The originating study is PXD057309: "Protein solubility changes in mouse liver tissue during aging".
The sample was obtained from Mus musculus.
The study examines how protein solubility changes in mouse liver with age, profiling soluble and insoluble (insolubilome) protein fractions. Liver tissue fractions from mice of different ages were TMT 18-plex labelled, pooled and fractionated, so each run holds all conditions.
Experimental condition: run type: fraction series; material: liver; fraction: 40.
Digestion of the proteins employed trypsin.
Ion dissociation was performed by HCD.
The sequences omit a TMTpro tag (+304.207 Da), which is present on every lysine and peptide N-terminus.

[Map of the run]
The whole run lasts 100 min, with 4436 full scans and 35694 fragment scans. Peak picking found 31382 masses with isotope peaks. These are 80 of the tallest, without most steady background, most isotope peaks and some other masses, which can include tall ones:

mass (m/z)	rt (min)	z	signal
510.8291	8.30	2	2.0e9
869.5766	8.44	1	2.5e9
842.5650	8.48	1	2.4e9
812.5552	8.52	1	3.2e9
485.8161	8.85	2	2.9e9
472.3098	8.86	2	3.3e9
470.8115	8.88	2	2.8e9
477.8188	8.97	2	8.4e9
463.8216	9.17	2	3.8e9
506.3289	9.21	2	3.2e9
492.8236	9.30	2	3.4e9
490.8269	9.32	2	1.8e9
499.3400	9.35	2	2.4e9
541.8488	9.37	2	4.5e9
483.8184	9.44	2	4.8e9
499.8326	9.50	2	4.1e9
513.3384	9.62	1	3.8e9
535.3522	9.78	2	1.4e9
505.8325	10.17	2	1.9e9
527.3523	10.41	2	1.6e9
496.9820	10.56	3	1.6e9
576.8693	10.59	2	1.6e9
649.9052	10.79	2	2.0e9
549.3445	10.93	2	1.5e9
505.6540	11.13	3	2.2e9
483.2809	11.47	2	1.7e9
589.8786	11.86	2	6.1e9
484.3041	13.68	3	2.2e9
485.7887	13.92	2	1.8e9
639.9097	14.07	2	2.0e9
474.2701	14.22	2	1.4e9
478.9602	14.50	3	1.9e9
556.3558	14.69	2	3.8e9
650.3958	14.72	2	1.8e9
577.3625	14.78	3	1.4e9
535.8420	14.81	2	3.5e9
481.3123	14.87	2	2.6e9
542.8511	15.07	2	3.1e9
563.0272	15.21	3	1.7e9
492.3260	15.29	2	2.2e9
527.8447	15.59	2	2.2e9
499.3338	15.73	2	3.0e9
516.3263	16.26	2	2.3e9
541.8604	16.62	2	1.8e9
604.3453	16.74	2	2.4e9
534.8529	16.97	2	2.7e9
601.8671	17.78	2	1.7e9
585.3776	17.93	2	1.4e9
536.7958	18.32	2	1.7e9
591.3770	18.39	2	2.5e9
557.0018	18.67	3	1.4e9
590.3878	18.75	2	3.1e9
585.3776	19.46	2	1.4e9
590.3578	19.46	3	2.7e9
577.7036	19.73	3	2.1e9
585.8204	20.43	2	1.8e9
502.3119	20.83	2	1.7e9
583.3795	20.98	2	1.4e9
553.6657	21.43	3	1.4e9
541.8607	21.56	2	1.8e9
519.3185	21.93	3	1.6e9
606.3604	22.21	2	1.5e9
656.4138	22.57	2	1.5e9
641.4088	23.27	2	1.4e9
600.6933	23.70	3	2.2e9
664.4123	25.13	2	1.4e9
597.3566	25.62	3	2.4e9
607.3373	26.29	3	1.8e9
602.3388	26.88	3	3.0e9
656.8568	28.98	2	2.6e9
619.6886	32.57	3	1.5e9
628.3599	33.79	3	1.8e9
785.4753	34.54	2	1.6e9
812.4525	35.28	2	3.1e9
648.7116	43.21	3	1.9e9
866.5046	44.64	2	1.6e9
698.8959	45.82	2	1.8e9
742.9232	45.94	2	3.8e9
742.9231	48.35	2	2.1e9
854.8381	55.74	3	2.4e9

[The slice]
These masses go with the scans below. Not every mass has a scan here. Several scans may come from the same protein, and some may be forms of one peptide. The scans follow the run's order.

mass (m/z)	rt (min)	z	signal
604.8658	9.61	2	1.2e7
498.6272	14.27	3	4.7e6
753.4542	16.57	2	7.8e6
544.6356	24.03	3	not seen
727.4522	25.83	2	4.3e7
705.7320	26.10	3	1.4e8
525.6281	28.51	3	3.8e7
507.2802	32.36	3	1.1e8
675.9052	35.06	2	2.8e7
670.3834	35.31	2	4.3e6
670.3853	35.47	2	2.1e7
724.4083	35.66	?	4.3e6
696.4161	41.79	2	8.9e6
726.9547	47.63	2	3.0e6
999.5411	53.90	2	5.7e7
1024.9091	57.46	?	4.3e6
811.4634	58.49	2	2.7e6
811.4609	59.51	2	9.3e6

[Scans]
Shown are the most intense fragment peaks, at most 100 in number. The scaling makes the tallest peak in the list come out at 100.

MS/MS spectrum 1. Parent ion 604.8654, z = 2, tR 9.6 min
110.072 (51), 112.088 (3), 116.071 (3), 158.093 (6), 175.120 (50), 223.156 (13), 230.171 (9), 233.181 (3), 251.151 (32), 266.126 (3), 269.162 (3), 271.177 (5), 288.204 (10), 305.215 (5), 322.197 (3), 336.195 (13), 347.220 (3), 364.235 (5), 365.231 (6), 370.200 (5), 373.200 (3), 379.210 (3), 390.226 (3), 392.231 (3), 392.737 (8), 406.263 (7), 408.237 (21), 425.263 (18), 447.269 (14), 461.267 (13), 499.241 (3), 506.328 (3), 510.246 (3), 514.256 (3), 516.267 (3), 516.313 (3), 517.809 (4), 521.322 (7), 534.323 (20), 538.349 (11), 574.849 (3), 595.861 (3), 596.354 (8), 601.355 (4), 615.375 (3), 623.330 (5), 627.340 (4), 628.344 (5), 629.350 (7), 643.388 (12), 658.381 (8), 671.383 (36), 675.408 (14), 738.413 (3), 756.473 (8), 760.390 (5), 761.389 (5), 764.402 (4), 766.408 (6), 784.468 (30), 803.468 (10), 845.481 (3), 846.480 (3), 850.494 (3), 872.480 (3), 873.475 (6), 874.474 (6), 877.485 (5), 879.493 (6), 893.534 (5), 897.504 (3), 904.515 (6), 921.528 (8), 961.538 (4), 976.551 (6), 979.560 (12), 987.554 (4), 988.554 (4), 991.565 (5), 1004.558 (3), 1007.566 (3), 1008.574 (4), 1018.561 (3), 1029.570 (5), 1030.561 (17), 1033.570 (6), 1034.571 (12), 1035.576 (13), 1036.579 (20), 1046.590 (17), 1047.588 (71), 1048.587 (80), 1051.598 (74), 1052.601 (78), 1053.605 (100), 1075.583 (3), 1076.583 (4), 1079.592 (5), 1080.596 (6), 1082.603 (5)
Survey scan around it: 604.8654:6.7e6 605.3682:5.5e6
ID: TQHLHLR (very strong, 99%)
Protein: Leukotriene A-4 hydrolase (Lta4h, P24527)
Matched peaks:
110.07	H immonium
112.09	R-NH3 immonium
158.09	y1-NH3
175.12	y1
271.18	y2-NH3
288.20	y2
305.22	tag ion
364.24	int. LHL
379.21	int. QHL
392.74	b4^2
406.26	b1
408.24	y3-NH3
425.26	y3
461.27	b5^2
506.33	a2
516.27	int. QHLH
516.31	b2-H2O
517.81	b6^2
521.32	y4-NH3
534.32	b2
538.35	y4
595.86	p-H2O^2
596.35	p-NH3^2
643.39	a3
658.38	y5-NH3
671.38	b3
675.41	y5
756.47	a4
784.47	b4
803.47	y6
893.53	a5
921.53	b5

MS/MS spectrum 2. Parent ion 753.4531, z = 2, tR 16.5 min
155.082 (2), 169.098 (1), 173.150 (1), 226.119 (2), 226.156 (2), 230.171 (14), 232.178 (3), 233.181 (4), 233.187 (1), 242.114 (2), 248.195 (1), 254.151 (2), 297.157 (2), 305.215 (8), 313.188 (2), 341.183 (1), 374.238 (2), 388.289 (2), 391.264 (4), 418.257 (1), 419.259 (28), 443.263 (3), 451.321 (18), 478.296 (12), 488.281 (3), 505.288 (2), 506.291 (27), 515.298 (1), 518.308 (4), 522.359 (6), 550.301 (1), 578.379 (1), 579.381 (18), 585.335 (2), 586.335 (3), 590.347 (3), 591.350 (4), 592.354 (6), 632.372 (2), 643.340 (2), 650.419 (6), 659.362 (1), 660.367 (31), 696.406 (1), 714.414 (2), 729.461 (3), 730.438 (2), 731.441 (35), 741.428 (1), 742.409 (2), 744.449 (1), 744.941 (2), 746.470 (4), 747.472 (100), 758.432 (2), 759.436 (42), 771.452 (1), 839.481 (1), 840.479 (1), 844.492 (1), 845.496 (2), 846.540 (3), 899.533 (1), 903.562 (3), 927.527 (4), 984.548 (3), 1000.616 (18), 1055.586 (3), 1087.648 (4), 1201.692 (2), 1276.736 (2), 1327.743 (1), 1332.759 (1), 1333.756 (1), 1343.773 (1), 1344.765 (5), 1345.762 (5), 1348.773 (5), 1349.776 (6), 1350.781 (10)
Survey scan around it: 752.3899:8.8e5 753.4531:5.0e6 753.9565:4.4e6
ID: NSPGVPAGAK (very strong, 99%)
Protein: Golgin subfamily A member 2 (Golga2, Q921M4)
Matched peaks:
155.08	int. PG
169.10	int. PA
226.12	int. PAG
242.11	int. SPG
254.15	int. PGV
297.16	int. PAGA
305.22	tag ion
341.18	int. SPGV
374.24	y5^2
391.26	a1
419.26	b1
451.32	y1
478.30	a2
488.28	b2-H2O
506.29	b2
522.36	y2
579.38	y3
585.34	b3-H2O
632.37	a4
643.34	b4-NH3
650.42	y4
660.37	b4
731.44	a5
741.43	b5-H2O
742.41	b5-NH3
744.45	p-H2O^2
744.94	p-NH3^2
747.47	y5
759.44	b5
846.54	y6
899.53	a7
903.56	y7
927.53	b7
984.55	b8
1000.62	y8
1055.59	b9
1087.65	y9

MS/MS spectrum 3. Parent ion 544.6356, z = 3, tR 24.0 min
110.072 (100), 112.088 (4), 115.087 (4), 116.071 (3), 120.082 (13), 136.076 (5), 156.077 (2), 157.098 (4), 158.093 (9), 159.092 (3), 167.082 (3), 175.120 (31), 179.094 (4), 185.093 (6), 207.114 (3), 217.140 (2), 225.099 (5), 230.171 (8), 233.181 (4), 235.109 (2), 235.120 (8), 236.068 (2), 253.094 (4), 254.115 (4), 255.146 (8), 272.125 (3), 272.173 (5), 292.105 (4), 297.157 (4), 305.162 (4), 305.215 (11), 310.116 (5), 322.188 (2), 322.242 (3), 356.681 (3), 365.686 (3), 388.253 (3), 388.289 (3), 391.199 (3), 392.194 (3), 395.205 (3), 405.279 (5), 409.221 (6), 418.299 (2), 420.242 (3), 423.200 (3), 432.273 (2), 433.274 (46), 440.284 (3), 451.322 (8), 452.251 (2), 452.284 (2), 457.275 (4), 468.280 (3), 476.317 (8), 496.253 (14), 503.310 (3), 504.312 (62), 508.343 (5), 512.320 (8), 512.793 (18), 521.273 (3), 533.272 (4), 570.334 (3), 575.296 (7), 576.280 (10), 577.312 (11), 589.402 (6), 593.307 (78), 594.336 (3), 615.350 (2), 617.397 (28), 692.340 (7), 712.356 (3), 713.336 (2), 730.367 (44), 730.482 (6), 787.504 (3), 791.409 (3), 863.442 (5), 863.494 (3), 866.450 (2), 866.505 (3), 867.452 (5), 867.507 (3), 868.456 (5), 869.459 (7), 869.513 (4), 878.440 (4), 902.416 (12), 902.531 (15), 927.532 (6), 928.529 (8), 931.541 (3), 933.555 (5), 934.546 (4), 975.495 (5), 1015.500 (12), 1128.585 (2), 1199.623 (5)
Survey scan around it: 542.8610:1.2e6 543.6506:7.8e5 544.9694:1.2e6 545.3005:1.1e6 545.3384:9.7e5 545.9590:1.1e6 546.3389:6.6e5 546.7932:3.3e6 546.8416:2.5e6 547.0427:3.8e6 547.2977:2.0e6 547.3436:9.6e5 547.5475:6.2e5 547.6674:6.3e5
ID: QAILGDHPSSFR (very strong, 99%)
Protein: Heterogeneous nuclear ribonucleoprotein L-like (Hnrnpll, Q921F4)
Matched peaks:
110.07	H immonium
112.09	R-NH3 immonium
120.08	F immonium
157.10	int. PS-CO
158.09	y1-NH3
167.08	int. PS-H2O
175.12	y1
185.09	int. PS
207.11	int. SF-CO
225.10	int. DH-CO
235.11	int. SF
235.12	int. HP
253.09	int. DH
254.12	int. PSS-H2O
272.13	int. PSS
297.16	y5^2
305.16	y2-NH3
305.22	tag ion
310.12	int. GDH
322.19	y2
356.68	y6-H2O^2
365.69	y6^2
392.19	y3-NH3
405.28	a1
409.22	y3
423.20	y7^2
433.27	b1
476.32	a2
496.25	y4
504.31	b2
575.30	y5-H2O
576.28	y5-NH3
589.40	a3
593.31	y5
617.40	b3
712.36	y6-H2O
713.34	y6-NH3
730.37	y6
730.48	b4
787.50	b5
902.42	y8
902.53	b6
1015.50	y9
1128.59	y10
1199.62	y11

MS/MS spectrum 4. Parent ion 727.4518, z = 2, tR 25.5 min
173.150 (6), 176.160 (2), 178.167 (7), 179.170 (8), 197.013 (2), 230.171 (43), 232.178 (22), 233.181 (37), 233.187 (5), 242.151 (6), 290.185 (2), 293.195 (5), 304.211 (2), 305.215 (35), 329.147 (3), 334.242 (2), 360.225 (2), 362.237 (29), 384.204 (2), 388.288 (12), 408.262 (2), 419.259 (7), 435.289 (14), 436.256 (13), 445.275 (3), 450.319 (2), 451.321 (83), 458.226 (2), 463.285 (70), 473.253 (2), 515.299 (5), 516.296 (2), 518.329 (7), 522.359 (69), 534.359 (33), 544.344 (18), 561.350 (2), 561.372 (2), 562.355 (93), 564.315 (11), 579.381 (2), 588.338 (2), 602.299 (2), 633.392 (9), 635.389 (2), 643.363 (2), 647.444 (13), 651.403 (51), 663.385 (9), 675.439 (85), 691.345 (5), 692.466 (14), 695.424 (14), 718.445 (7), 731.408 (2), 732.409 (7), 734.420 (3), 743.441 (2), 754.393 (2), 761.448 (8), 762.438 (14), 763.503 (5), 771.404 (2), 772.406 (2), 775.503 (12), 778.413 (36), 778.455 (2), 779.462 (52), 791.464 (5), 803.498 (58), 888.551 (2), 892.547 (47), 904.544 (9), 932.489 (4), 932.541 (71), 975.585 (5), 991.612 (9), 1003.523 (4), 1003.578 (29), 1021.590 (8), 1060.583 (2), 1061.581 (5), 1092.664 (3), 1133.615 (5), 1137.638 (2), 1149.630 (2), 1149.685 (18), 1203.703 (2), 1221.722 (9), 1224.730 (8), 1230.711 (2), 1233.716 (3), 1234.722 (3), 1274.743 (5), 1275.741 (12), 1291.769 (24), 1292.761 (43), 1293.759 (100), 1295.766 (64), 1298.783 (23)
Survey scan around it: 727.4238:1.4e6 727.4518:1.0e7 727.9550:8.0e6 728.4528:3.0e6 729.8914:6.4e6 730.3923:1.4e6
ID: GTVLQEAK (very strong, 99%)
Protein: Scavenger receptor class B member 1 (Scarb1, Q61009)
Matched peaks:
242.15	int. LQ
305.22	tag ion
329.15	int. QEA
334.24	a1
362.24	b1
435.29	a2
445.28	b2-H2O
451.32	y1
463.29	b2
522.36	y2
534.36	a3
544.34	b3-H2O
562.36	b3
633.39	y3-H2O
647.44	a4
651.40	y3
675.44	b4
718.45	p-H2O^2
761.45	y4-H2O
762.44	y4-NH3
775.50	a5
779.46	y4
803.50	b5
892.55	y5
904.54	a6
932.54	b6
975.59	a7
991.61	y6
1003.58	b7
1092.66	y7
Probably mixed in: MQVDPQK [z=2] - b2 564.32, y2 579.38, b3 663.39, b4 778.41, y4 791.46, b6 1003.52

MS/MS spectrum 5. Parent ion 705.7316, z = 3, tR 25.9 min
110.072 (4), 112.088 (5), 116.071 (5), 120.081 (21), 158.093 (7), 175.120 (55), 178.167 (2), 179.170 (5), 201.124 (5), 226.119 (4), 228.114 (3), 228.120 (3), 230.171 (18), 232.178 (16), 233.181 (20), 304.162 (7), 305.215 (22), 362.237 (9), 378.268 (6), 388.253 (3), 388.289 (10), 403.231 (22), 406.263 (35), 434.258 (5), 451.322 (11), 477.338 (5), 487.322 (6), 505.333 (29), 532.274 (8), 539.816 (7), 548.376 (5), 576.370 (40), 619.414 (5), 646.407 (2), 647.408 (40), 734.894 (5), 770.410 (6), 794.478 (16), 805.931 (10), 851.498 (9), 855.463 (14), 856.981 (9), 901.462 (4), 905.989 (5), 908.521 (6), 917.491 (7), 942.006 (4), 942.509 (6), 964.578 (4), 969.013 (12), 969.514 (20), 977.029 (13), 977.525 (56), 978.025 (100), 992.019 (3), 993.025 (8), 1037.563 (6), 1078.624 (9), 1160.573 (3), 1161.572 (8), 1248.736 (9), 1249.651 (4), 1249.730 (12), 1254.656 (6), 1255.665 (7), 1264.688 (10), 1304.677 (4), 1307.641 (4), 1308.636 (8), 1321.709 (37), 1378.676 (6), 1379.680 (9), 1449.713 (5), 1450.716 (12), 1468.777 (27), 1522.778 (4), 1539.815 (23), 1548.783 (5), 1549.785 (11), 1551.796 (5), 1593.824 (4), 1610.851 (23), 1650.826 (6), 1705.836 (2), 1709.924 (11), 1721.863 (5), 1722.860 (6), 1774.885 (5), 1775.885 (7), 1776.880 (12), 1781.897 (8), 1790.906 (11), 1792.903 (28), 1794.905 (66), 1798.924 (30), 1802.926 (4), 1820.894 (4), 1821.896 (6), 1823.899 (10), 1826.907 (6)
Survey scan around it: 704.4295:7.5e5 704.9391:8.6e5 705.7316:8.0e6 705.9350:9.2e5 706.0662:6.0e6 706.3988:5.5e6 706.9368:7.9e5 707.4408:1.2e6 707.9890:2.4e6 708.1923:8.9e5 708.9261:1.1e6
ID: TVAAFGGENKEVER (very strong, 99%)
Protein: Bile salt export pump (Abcb11, Q9QY30)
Matched peaks:
112.09	R-NH3 immonium
120.08	F immonium
158.09	y1-NH3
175.12	y1
304.16	y2
305.22	tag ion
378.27	a1
403.23	y3
406.26	b1
477.34	a2
487.32	b2-H2O
505.33	b2
532.27	y4
539.82	y6^2
548.38	a3
576.37	b3
619.41	a4
647.41	b4
734.89	y10^2
770.41	y11^2
794.48	b5
805.93	y12^2
851.50	b6
855.46	y13^2
856.98	b11^2
908.52	b7
964.58	y5
1037.56	b8
1078.62	y6
1264.69	y8
1304.68	y9-NH3
1321.71	y9
1468.78	y10
1522.78	y11-NH3
1539.82	y11
1593.82	y12-NH3
1610.85	y12
1709.92	y13

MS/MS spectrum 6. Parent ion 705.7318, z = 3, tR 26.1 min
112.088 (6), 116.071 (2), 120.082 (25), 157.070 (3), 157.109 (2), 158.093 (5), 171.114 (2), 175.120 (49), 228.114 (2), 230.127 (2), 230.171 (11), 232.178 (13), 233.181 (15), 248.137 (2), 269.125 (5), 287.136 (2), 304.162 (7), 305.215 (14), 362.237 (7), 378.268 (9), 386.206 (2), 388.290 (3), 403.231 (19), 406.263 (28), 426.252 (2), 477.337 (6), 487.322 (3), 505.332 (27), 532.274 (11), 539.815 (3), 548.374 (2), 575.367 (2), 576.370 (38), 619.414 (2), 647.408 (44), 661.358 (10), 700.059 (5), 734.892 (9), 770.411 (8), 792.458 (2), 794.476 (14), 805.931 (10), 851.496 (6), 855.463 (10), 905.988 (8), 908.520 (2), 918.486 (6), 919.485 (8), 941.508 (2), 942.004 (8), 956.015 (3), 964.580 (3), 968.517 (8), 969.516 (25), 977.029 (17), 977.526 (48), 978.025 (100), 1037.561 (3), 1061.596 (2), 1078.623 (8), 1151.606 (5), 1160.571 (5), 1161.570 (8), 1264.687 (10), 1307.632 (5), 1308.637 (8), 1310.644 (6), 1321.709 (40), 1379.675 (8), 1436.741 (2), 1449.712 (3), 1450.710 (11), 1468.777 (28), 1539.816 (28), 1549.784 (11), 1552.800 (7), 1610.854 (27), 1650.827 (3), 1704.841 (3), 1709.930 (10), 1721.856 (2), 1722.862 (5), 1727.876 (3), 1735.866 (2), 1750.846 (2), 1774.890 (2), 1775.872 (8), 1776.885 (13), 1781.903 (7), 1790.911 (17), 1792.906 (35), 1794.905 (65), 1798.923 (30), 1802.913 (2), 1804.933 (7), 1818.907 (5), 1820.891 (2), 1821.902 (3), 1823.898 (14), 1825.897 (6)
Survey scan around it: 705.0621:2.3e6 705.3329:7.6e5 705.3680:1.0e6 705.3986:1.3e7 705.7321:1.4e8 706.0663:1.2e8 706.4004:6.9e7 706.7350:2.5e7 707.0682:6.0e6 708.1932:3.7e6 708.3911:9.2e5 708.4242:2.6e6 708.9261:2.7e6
Same precursor as scan 5 and at about the same time. Shared peaks include that scan's y10, y10^2, y11, y11^2, y12, y12^2, y13 and y13^2.
ID: TVAAFGGENKEVER (very strong, 99%)
Protein: Bile salt export pump (Abcb11, Q9QY30)
Matched peaks:
112.09	R-NH3 immonium
120.08	F immonium
157.11	y1-H2O
158.09	y1-NH3
171.11	int. VA
175.12	y1
287.14	y2-NH3
304.16	y2
305.22	tag ion
378.27	a1
386.21	y3-NH3
403.23	y3
406.26	b1
477.34	a2
487.32	b2-H2O
505.33	b2
532.27	y4
539.82	y6^2
548.37	a3
576.37	b3
619.41	a4
647.41	b4
661.36	y9^2
700.06	p-NH3^3
734.89	y10^2
770.41	y11^2
792.46	b10^2
794.48	b5
805.93	y12^2
851.50	b6
855.46	y13^2
908.52	b7
964.58	y5
1037.56	b8
1061.60	y6-NH3
1078.62	y6
1151.61	b9
1264.69	y8
1321.71	y9
1468.78	y10
1539.82	y11
1610.85	y12
1709.93	y13

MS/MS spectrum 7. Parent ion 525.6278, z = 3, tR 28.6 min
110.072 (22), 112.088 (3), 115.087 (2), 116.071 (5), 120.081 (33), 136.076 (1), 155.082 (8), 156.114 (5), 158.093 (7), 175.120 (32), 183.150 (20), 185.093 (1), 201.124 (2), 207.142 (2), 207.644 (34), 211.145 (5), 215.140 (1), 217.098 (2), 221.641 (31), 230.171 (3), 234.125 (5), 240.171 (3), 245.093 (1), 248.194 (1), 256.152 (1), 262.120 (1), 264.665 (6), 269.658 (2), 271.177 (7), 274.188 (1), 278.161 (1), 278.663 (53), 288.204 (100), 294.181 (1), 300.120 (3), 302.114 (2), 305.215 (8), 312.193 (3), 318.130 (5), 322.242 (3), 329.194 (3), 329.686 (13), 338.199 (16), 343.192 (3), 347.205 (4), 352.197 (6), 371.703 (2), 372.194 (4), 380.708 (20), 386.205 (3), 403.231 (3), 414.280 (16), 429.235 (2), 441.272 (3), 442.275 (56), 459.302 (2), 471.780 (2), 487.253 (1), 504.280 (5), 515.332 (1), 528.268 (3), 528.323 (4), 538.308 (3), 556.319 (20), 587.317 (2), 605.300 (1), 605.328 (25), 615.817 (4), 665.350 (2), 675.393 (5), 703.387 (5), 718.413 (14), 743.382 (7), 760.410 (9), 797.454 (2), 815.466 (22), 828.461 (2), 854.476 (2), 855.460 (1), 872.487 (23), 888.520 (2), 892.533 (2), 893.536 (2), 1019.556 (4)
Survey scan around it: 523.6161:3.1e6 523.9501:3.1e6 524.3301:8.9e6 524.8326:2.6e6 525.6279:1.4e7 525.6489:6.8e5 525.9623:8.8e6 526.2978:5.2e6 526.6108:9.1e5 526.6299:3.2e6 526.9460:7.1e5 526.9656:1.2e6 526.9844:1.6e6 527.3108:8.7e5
ID: HNFGPITTDIR (very strong, 99%)
Protein: Mitochondrial peptide methionine sulfoxide reductase (Msra, Q9D6Y7)
Matched peaks:
110.07	H immonium
112.09	R-NH3 immonium
120.08	F immonium
155.08	int. GP
158.09	y1-NH3
175.12	y1
183.15	int. PI-CO
211.15	int. PI
215.14	int. IT
221.64	b1^2
234.13	int. NF-CO
262.12	int. NF
269.66	b2-H2O^2
271.18	y2-NH3
278.66	b2^2
288.20	y2
294.18	int. PIT-H2O
300.12	int. TTD-H2O
305.22	tag ion
312.19	int. PIT
318.13	int. TTD
343.19	b3-H2O^2
352.20	b3^2
371.70	b4-H2O^2
372.19	b4-NH3^2
380.71	b4^2
386.21	y3-NH3
403.23	y3
414.28	a1
429.24	b5^2
442.28	b1
487.25	y4-NH3
504.28	y4
528.27	int. PITTD
528.32	a2
538.31	b2-H2O
556.32	b2
587.32	y5-H2O
605.33	y5
675.39	a3
703.39	b3
718.41	y6
743.38	b4-NH3
760.41	b4
797.45	y7-H2O
815.47	y7
854.48	y8-H2O
855.46	y8-NH3
872.49	y8
1019.56	y9

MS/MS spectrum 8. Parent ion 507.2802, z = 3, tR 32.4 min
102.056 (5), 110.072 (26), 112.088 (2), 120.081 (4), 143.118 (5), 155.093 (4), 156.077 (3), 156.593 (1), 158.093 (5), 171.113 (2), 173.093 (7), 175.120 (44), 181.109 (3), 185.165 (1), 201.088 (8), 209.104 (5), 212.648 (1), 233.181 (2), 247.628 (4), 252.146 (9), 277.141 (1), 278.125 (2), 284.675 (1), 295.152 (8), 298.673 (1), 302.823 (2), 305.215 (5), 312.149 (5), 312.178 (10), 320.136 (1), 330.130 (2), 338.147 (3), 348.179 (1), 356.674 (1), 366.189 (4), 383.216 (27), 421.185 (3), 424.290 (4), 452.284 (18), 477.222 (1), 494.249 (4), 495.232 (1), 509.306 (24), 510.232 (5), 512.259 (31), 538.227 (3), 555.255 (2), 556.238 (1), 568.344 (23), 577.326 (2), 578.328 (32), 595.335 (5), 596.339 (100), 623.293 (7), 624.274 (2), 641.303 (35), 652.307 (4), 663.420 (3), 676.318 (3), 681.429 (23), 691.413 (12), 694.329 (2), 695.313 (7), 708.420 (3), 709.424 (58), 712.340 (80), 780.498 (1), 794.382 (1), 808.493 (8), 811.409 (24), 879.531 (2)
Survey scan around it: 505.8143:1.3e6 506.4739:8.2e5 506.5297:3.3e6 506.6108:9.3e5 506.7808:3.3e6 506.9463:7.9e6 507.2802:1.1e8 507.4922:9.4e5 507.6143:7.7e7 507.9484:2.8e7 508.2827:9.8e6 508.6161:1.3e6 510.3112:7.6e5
ID: FGSLVAEEAHR (very strong, 99%)
Protein: ATP-binding cassette sub-family D member 2 (Abcd2, Q61285)
Matched peaks:
102.06	E immonium
110.07	H immonium
112.09	R-NH3 immonium
120.08	F immonium
143.12	int. VA-CO
156.59	y2^2
158.09	y1-NH3
171.11	int. VA
173.09	int. AE-CO
175.12	y1
181.11	int. AH-CO
201.09	int. AE
209.10	int. AH
247.63	y4-H2O^2
295.15	y2-NH3
305.22	tag ion
312.15	y5-H2O^2
312.18	y2
320.14	int. EAH-H2O
330.13	int. AEE
338.15	int. EAH
356.67	y6^2
366.19	y3-NH3
383.22	y3
424.29	a1
452.28	b1
494.25	y4-H2O
495.23	y4-NH3
509.31	b2
512.26	y4
568.34	a3
578.33	b3-H2O
596.34	b3
623.29	y5-H2O
624.27	y5-NH3
641.30	y5
681.43	a4
691.41	b4-H2O
694.33	y6-H2O
695.31	y6-NH3
709.42	b4
712.34	y6
780.50	a5
794.38	y7-NH3
808.49	b5
811.41	y7
879.53	b6

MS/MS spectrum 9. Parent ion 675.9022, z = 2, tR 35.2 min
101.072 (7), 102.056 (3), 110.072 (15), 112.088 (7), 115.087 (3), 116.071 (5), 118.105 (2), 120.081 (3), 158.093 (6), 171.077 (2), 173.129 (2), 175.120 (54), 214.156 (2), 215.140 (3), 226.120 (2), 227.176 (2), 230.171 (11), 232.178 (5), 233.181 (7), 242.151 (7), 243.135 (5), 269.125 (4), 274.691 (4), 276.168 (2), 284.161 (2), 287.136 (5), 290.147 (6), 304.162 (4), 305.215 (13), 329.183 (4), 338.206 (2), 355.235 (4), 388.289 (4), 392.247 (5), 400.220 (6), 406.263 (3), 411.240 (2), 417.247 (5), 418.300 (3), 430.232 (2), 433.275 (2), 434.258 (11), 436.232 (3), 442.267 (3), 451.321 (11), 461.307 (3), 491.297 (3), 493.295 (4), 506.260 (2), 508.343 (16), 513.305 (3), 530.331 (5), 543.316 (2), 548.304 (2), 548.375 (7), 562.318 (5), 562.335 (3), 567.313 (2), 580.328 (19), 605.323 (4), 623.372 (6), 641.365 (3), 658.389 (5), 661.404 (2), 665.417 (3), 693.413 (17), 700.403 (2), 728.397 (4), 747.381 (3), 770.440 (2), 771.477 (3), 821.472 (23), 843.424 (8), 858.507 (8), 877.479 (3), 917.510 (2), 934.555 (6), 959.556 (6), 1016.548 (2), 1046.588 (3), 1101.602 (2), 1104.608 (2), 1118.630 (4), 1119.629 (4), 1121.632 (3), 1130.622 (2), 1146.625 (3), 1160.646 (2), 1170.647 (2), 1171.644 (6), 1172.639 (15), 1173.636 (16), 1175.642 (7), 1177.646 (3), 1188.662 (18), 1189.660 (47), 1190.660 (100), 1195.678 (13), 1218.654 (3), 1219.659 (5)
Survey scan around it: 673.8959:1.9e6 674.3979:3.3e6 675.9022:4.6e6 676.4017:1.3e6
ID: STSIQLLER (very strong, 99%)
Protein: Bile salt export pump (Abcb11, Q9QY30)
Matched peaks:
101.07	Q immonium
102.06	E immonium
112.09	R-NH3 immonium
158.09	y1-NH3
175.12	y1
287.14	y2-NH3
304.16	y2
305.22	tag ion
329.18	int. SIQ
355.24	int. IQL
392.25	b1
400.22	y3-NH3
417.25	y3
430.23	int. TSIQ
442.27	int. SIQL
493.30	b2
513.31	y4-NH3
530.33	y4
562.32	b3-H2O
580.33	b3
641.37	y5-NH3
658.39	y5
665.42	a4
693.41	b4
771.48	y6
821.47	b5
858.51	y7
934.56	b6
959.56	y8

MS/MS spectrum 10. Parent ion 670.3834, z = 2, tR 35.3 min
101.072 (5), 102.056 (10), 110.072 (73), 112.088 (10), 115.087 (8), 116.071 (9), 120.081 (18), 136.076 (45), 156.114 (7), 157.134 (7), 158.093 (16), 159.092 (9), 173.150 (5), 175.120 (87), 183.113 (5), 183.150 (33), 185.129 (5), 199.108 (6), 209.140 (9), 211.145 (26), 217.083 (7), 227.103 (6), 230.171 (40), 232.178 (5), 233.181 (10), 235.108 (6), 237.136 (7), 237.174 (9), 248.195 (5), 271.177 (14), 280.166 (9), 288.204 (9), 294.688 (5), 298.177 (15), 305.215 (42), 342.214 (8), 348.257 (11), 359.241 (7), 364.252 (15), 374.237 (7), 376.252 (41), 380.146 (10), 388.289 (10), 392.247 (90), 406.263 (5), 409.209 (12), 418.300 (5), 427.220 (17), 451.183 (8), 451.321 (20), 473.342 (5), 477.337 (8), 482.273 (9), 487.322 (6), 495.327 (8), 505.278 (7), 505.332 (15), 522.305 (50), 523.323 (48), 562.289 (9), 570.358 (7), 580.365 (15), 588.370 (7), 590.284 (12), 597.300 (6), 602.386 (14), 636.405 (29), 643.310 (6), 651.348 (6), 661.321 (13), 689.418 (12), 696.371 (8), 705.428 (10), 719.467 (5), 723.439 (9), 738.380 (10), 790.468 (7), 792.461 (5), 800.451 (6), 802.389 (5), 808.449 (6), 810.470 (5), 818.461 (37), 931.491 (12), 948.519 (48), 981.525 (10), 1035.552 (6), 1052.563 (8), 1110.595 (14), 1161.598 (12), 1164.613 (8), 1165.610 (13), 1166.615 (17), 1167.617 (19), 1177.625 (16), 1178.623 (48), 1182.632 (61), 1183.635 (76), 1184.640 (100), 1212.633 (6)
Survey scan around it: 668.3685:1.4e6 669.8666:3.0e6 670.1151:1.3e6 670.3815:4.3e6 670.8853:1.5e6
ID: SPLSEYALR (very strong, 99%)
Protein: Small ribosomal subunit protein mS33 (Mrps33, Q9D2R8)
Matched peaks:
102.06	E immonium
112.09	R-NH3 immonium
136.08	Y immonium
158.09	y1-NH3
175.12	y1
271.18	y2-NH3
280.17	int. PLS-H2O
288.20	y2
298.18	int. PLS
305.22	tag ion
342.21	y3-NH3
359.24	y3
364.25	a1
380.15	int. SEY
392.25	b1
427.22	int. PLSE
451.18	int. SEYA
505.28	y4-NH3
522.31	y4
590.28	int. PLSEY
602.39	b3
651.35	y5
661.32	int. PLSEYA
689.42	b4
738.38	y6
790.47	a5
800.45	b5-H2O
818.46	b5
931.49	y8-NH3
948.52	y8
981.53	b6
1052.56	b7

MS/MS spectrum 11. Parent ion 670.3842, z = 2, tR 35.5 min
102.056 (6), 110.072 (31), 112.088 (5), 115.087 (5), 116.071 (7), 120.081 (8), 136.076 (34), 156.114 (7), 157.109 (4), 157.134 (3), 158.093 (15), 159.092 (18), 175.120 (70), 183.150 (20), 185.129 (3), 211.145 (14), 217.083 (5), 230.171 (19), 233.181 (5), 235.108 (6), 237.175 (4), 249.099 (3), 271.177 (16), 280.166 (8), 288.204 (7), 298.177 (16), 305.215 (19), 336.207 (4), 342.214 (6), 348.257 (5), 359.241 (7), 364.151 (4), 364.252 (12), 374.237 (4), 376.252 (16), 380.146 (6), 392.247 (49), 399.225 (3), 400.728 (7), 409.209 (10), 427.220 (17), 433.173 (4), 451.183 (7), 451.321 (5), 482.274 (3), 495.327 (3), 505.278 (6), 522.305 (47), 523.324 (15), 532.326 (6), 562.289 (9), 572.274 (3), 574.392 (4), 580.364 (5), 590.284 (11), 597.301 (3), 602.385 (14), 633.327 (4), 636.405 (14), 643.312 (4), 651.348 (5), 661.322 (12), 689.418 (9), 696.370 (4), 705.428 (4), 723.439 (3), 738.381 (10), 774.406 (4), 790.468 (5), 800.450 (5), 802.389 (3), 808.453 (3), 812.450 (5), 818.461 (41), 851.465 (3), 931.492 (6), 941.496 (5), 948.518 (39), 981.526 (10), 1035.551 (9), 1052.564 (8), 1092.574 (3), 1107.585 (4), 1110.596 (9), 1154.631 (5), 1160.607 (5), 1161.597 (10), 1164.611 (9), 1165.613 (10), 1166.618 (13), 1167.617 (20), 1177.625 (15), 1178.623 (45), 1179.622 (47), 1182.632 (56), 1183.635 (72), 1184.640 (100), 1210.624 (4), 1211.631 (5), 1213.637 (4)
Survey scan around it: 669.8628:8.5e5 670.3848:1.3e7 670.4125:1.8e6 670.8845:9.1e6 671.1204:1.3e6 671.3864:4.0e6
The same precursor as scan 10 and at about the same time. Shared peaks include that scan's b7, y1, y2, y3, y4, y5, y6 and y8.
ID: SPLSEYALR (very strong, 99%)
Protein: Small ribosomal subunit protein mS33 (Mrps33, Q9D2R8)
Matched peaks:
102.06	E immonium
112.09	R-NH3 immonium
136.08	Y immonium
157.11	y1-H2O
158.09	y1-NH3
175.12	y1
271.18	y2-NH3
280.17	int. PLS-H2O
288.20	y2
298.18	int. PLS
305.22	tag ion
342.21	y3-NH3
359.24	y3
364.15	int. EYA
364.25	a1
380.15	int. SEY
392.25	b1
427.22	int. PLSE
451.18	int. SEYA
505.28	y4-NH3
522.31	y4
574.39	a3
590.28	int. PLSEY
602.39	b3
651.35	y5
661.32	int. PLSEYA
689.42	b4
738.38	y6
790.47	a5
800.45	b5-H2O
818.46	b5
851.47	y7
931.49	y8-NH3
948.52	y8
981.53	b6
1052.56	b7

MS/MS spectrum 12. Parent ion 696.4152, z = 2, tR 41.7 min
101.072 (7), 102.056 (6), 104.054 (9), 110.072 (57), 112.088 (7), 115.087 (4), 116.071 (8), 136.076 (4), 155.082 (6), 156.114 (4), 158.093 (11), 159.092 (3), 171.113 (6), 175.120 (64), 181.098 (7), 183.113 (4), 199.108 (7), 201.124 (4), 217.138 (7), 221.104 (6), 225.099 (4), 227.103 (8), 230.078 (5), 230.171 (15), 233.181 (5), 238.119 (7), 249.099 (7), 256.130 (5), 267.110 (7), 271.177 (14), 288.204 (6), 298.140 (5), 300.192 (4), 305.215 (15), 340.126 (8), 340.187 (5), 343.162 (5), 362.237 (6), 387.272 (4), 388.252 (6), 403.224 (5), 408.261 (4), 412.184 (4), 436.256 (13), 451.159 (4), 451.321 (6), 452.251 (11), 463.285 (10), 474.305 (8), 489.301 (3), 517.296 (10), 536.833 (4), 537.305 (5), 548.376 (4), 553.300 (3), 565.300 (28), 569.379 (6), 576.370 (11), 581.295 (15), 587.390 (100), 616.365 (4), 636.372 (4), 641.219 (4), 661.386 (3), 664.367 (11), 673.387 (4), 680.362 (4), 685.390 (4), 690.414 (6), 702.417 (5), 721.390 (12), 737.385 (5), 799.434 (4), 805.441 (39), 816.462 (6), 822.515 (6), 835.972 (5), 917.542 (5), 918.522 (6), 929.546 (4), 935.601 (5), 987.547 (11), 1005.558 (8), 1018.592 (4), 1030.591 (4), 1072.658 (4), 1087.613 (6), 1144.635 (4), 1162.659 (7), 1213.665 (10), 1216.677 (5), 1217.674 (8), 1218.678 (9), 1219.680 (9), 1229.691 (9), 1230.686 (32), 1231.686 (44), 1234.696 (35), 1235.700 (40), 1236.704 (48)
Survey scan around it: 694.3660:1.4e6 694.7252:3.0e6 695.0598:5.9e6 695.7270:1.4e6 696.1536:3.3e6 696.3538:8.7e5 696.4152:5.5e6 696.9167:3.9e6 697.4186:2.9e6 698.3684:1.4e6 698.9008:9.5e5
ID: GTINDISVLR (very strong, 99%)
Protein: Alanyl-tRNA editing protein Aarsd1 (Aarsd1, Q3THG9)
Matched peaks:
112.09	R-NH3 immonium
158.09	y1-NH3
175.12	y1
271.18	y2-NH3
288.20	y2
300.19	int. ISV
305.22	tag ion
343.16	int. IND
362.24	b1
387.27	y3
463.29	b2
474.31	y4
548.38	a3
569.38	y5-H2O
576.37	b3
587.39	y5
673.39	b4-NH3
685.39	y6-NH3
690.41	b4
702.42	y6
799.43	y7-NH3
805.44	b5
816.46	y7
918.52	b6
929.55	y8
987.55	b7-H2O
1005.56	b7
1030.59	y9

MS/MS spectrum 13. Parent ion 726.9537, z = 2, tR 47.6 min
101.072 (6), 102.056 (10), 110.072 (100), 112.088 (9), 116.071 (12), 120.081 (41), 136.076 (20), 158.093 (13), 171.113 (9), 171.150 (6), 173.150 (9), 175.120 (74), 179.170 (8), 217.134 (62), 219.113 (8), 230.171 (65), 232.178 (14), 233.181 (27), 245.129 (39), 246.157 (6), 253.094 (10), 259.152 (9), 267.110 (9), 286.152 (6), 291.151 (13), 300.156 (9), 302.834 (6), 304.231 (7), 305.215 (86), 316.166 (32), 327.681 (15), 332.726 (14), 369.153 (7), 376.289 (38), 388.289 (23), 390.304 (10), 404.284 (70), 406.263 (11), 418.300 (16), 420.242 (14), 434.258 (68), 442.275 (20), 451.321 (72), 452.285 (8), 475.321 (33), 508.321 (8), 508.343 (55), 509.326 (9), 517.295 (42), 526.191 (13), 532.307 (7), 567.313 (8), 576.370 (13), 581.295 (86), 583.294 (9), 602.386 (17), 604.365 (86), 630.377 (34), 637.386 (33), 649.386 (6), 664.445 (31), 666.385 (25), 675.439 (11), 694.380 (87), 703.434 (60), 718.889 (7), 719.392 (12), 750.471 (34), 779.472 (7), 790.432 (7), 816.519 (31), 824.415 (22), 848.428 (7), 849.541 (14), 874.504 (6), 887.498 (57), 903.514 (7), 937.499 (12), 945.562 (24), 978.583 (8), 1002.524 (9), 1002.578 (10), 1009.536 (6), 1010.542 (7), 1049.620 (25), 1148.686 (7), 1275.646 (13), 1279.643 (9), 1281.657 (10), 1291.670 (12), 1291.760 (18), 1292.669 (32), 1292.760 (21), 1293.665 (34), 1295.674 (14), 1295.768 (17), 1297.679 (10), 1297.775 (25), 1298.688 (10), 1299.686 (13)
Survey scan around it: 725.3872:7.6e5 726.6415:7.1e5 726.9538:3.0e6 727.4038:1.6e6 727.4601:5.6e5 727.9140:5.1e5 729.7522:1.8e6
ID: VAEVLEGK (very strong, 99%)
Protein: Alanyl-tRNA editing protein Aarsd1 (Aarsd1, Q3THG9)
Matched peaks:
102.06	E immonium
300.16	int. AEV
305.22	tag ion
376.29	a1
404.28	b1
451.32	y1
475.32	b2
508.34	y2
576.37	a3
604.37	b3
637.39	y3
675.44	a4
703.43	b4
750.47	y4
816.52	b5
849.54	y5
945.56	b6
978.58	y6
1002.58	b7
1049.62	y7
Probably mixed in: FDAGELITQR [z=2] - y1 175.12, b2 567.31, b5 824.42, y8 887.50, b6 937.50, y9 1002.52

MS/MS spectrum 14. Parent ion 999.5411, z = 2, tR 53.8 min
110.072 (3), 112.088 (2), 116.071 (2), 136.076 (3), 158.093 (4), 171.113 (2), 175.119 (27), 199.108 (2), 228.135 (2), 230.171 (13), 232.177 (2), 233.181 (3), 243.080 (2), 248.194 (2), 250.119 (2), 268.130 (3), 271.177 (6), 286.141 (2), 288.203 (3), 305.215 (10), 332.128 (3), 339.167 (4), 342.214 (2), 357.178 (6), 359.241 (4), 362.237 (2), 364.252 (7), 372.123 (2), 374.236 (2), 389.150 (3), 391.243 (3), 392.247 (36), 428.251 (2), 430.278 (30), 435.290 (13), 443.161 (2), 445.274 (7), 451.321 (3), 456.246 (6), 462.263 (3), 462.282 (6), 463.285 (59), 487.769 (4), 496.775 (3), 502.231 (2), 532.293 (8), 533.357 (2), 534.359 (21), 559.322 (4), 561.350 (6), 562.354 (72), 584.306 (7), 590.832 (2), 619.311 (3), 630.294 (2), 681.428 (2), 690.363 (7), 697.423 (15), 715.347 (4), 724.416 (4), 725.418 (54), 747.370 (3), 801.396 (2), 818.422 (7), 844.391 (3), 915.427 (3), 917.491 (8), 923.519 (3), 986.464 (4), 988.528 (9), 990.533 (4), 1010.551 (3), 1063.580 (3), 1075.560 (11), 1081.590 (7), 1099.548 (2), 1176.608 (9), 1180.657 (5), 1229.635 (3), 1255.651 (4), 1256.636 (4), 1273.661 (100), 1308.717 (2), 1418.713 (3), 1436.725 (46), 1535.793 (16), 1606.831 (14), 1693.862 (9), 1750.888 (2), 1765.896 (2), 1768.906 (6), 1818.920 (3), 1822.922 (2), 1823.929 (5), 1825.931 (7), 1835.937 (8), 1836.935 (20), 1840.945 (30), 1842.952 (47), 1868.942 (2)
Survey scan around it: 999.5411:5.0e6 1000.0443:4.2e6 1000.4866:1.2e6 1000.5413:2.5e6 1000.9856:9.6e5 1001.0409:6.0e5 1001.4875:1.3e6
ID: SAVYPTSAVQMEAALR (very strong, 99%)
Protein: Mitochondrial peptide methionine sulfoxide reductase (Msra, Q9D6Y7)
Matched peaks:
112.09	R-NH3 immonium
136.08	Y immonium
158.09	y1-NH3
171.11	int. AV
175.12	y1
199.11	int. PT
228.14	int. VQ
268.13	int. PTS-H2O
271.18	y2-NH3
286.14	int. PTS
288.20	y2
305.22	tag ion
332.13	int. MEA
342.21	y3-NH3
357.18	int. PTSA
359.24	y3
364.25	a1
389.15	int. QME
392.25	b1
430.28	y4
435.29	a2
445.27	b2-H2O
456.25	int. PTSAV
463.29	b2
534.36	a3
559.32	y5
562.35	b3
584.31	int. PTSAVQ
690.36	y6
697.42	a4
725.42	b4
801.40	y7-NH3
818.42	y7
917.49	y8
923.52	b6
988.53	y9
990.53	p-H2O^2
1010.55	b7
1063.58	b8-H2O
1075.56	y10
1081.59	b8
1176.61	y11
1180.66	b9
1255.65	y12-H2O
1256.64	y12-NH3
1273.66	y12
1308.72	b10
1418.71	y13-H2O
1436.73	y13
1535.79	y14
1606.83	y15
1693.86	b14-NH3

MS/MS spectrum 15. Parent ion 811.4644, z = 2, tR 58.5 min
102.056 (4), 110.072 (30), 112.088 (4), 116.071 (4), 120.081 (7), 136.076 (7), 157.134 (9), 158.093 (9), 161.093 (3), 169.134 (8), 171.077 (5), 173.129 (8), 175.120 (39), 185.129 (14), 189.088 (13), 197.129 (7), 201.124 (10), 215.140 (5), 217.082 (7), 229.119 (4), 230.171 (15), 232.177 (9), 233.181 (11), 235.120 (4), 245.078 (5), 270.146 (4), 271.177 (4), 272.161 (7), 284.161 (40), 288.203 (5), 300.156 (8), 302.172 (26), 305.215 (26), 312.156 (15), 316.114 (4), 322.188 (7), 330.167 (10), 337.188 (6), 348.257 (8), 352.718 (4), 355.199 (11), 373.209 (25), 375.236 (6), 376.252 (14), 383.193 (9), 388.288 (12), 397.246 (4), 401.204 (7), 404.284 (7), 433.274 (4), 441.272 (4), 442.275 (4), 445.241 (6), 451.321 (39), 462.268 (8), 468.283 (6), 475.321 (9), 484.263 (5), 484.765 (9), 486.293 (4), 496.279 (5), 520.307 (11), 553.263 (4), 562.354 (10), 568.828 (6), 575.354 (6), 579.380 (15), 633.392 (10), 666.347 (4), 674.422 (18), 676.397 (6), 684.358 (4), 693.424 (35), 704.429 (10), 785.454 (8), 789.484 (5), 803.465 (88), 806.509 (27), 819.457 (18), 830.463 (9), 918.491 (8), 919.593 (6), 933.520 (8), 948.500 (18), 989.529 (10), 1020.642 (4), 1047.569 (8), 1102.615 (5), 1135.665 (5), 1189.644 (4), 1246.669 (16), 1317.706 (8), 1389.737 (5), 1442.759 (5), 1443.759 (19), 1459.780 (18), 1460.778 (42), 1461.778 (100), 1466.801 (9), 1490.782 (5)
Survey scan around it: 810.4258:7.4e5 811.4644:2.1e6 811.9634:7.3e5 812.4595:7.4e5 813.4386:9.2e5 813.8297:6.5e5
ID: AGSIADEVLSSIR (very strong, 99%)
Protein: Bile salt export pump (Abcb11, Q9QY30)
Matched peaks:
102.06	E immonium
112.09	R-NH3 immonium
158.09	y1-NH3
175.12	y1
271.18	y2-NH3
272.16	int. SIA
288.20	y2
300.16	int. IAD
305.22	tag ion
316.11	int. ADE
348.26	a1
375.24	y3
376.25	b1
433.27	b2
445.24	y4-NH3
462.27	y4
520.31	b3
575.35	y5
633.39	b4
674.42	y6
704.43	b5
785.45	y7-H2O
803.47	y7
819.46	b6
918.49	y8
948.50	b7
989.53	y9
1047.57	b8
1102.62	y10
1189.64	y11
1246.67	y12

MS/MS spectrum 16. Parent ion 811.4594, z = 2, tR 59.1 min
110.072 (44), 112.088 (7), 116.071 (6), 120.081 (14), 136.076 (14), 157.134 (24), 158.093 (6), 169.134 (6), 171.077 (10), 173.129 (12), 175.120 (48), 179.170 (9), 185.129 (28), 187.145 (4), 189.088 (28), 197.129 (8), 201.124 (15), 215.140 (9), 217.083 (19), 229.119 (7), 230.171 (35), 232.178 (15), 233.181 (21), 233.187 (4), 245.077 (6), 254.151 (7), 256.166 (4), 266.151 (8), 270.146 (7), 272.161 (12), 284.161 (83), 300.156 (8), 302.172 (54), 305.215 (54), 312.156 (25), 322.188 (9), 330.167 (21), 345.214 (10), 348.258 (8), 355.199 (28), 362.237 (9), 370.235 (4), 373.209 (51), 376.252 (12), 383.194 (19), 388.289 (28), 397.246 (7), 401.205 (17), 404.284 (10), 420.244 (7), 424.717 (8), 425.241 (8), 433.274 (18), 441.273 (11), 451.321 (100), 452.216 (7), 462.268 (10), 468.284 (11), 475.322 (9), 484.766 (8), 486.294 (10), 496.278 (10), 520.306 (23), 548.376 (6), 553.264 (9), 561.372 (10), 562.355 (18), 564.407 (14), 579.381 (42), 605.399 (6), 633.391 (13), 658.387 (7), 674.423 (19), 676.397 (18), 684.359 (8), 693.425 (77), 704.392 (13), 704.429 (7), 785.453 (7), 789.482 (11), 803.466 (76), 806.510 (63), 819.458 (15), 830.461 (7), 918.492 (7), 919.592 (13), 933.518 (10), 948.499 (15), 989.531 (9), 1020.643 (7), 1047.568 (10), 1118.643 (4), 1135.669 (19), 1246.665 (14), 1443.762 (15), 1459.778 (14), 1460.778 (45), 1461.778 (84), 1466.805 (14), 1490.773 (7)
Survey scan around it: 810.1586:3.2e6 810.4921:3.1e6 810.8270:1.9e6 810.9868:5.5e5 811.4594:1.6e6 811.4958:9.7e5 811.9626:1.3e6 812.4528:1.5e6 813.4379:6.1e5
The same precursor as scan 15. Shared peaks include that scan's b8, y1, y4, y6, y7, y8, y9 and y12.
ID: AGSIADEVLSSIR (very strong, 99%)
Protein: Bile salt export pump (Abcb11, Q9QY30)
Matched peaks:
112.09	R-NH3 immonium
158.09	y1-NH3
175.12	y1
305.22	tag ion
348.26	a1
376.25	b1
433.27	b2
462.27	y4
520.31	b3
605.40	a4
633.39	b4
674.42	y6
704.43	b5
785.45	y7-H2O
803.47	y7
819.46	b6
918.49	y8
948.50	b7
989.53	y9
1047.57	b8
1246.67	y12

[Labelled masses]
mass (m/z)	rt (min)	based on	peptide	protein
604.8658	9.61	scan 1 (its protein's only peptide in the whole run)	TQHLHLR	Lta4h (rests on one peptide)
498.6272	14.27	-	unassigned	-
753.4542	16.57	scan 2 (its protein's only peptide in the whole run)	NSPGVPAGAK	Golga2 (rests on one peptide)
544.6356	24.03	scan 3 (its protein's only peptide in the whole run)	QAILGDHPSSFR	Hnrnpll (rests on one peptide)
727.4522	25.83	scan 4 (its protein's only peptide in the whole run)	GTVLQEAK	Scarb1 (rests on one peptide)
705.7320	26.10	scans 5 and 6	TVAAFGGENKEVER	Abcb11
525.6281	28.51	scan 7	HNFGPITTDIR	Msra
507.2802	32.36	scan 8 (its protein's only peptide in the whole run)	FGSLVAEEAHR	Abcd2 (rests on one peptide)
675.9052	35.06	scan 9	STSIQLLER	Abcb11
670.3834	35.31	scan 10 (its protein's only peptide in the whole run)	SPLSEYALR	Mrps33 (rests on one peptide)
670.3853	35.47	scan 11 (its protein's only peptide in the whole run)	SPLSEYALR	Mrps33 (rests on one peptide)
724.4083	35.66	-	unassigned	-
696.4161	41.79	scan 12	GTINDISVLR	Aarsd1
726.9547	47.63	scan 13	VAEVLEGK	Aarsd1
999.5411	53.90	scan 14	SAVYPTSAVQMEAALR	Msra
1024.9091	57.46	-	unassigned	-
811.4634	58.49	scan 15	AGSIADEVLSSIR	Abcb11
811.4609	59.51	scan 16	AGSIADEVLSSIR	Abcb11

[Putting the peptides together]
- Scans 5, 6, 9, 15 and 16: 3 peptides of Bile salt export pump (Abcb11, Q9QY30). These scans cover residues 277-303 and 1120-1128 of its 1321 residues.
- Scans 7 and 14: 2 peptides of Mitochondrial peptide methionine sulfoxide reductase (Msra, Q9D6Y7). These scans cover residues 157-172 and 184-194 of its 233 residues.
- Scans 12 and 13: 2 peptides of Alanyl-tRNA editing protein Aarsd1 (Aarsd1, Q3THG9). These scans cover residues 62-71 and 369-376 of its 412 residues.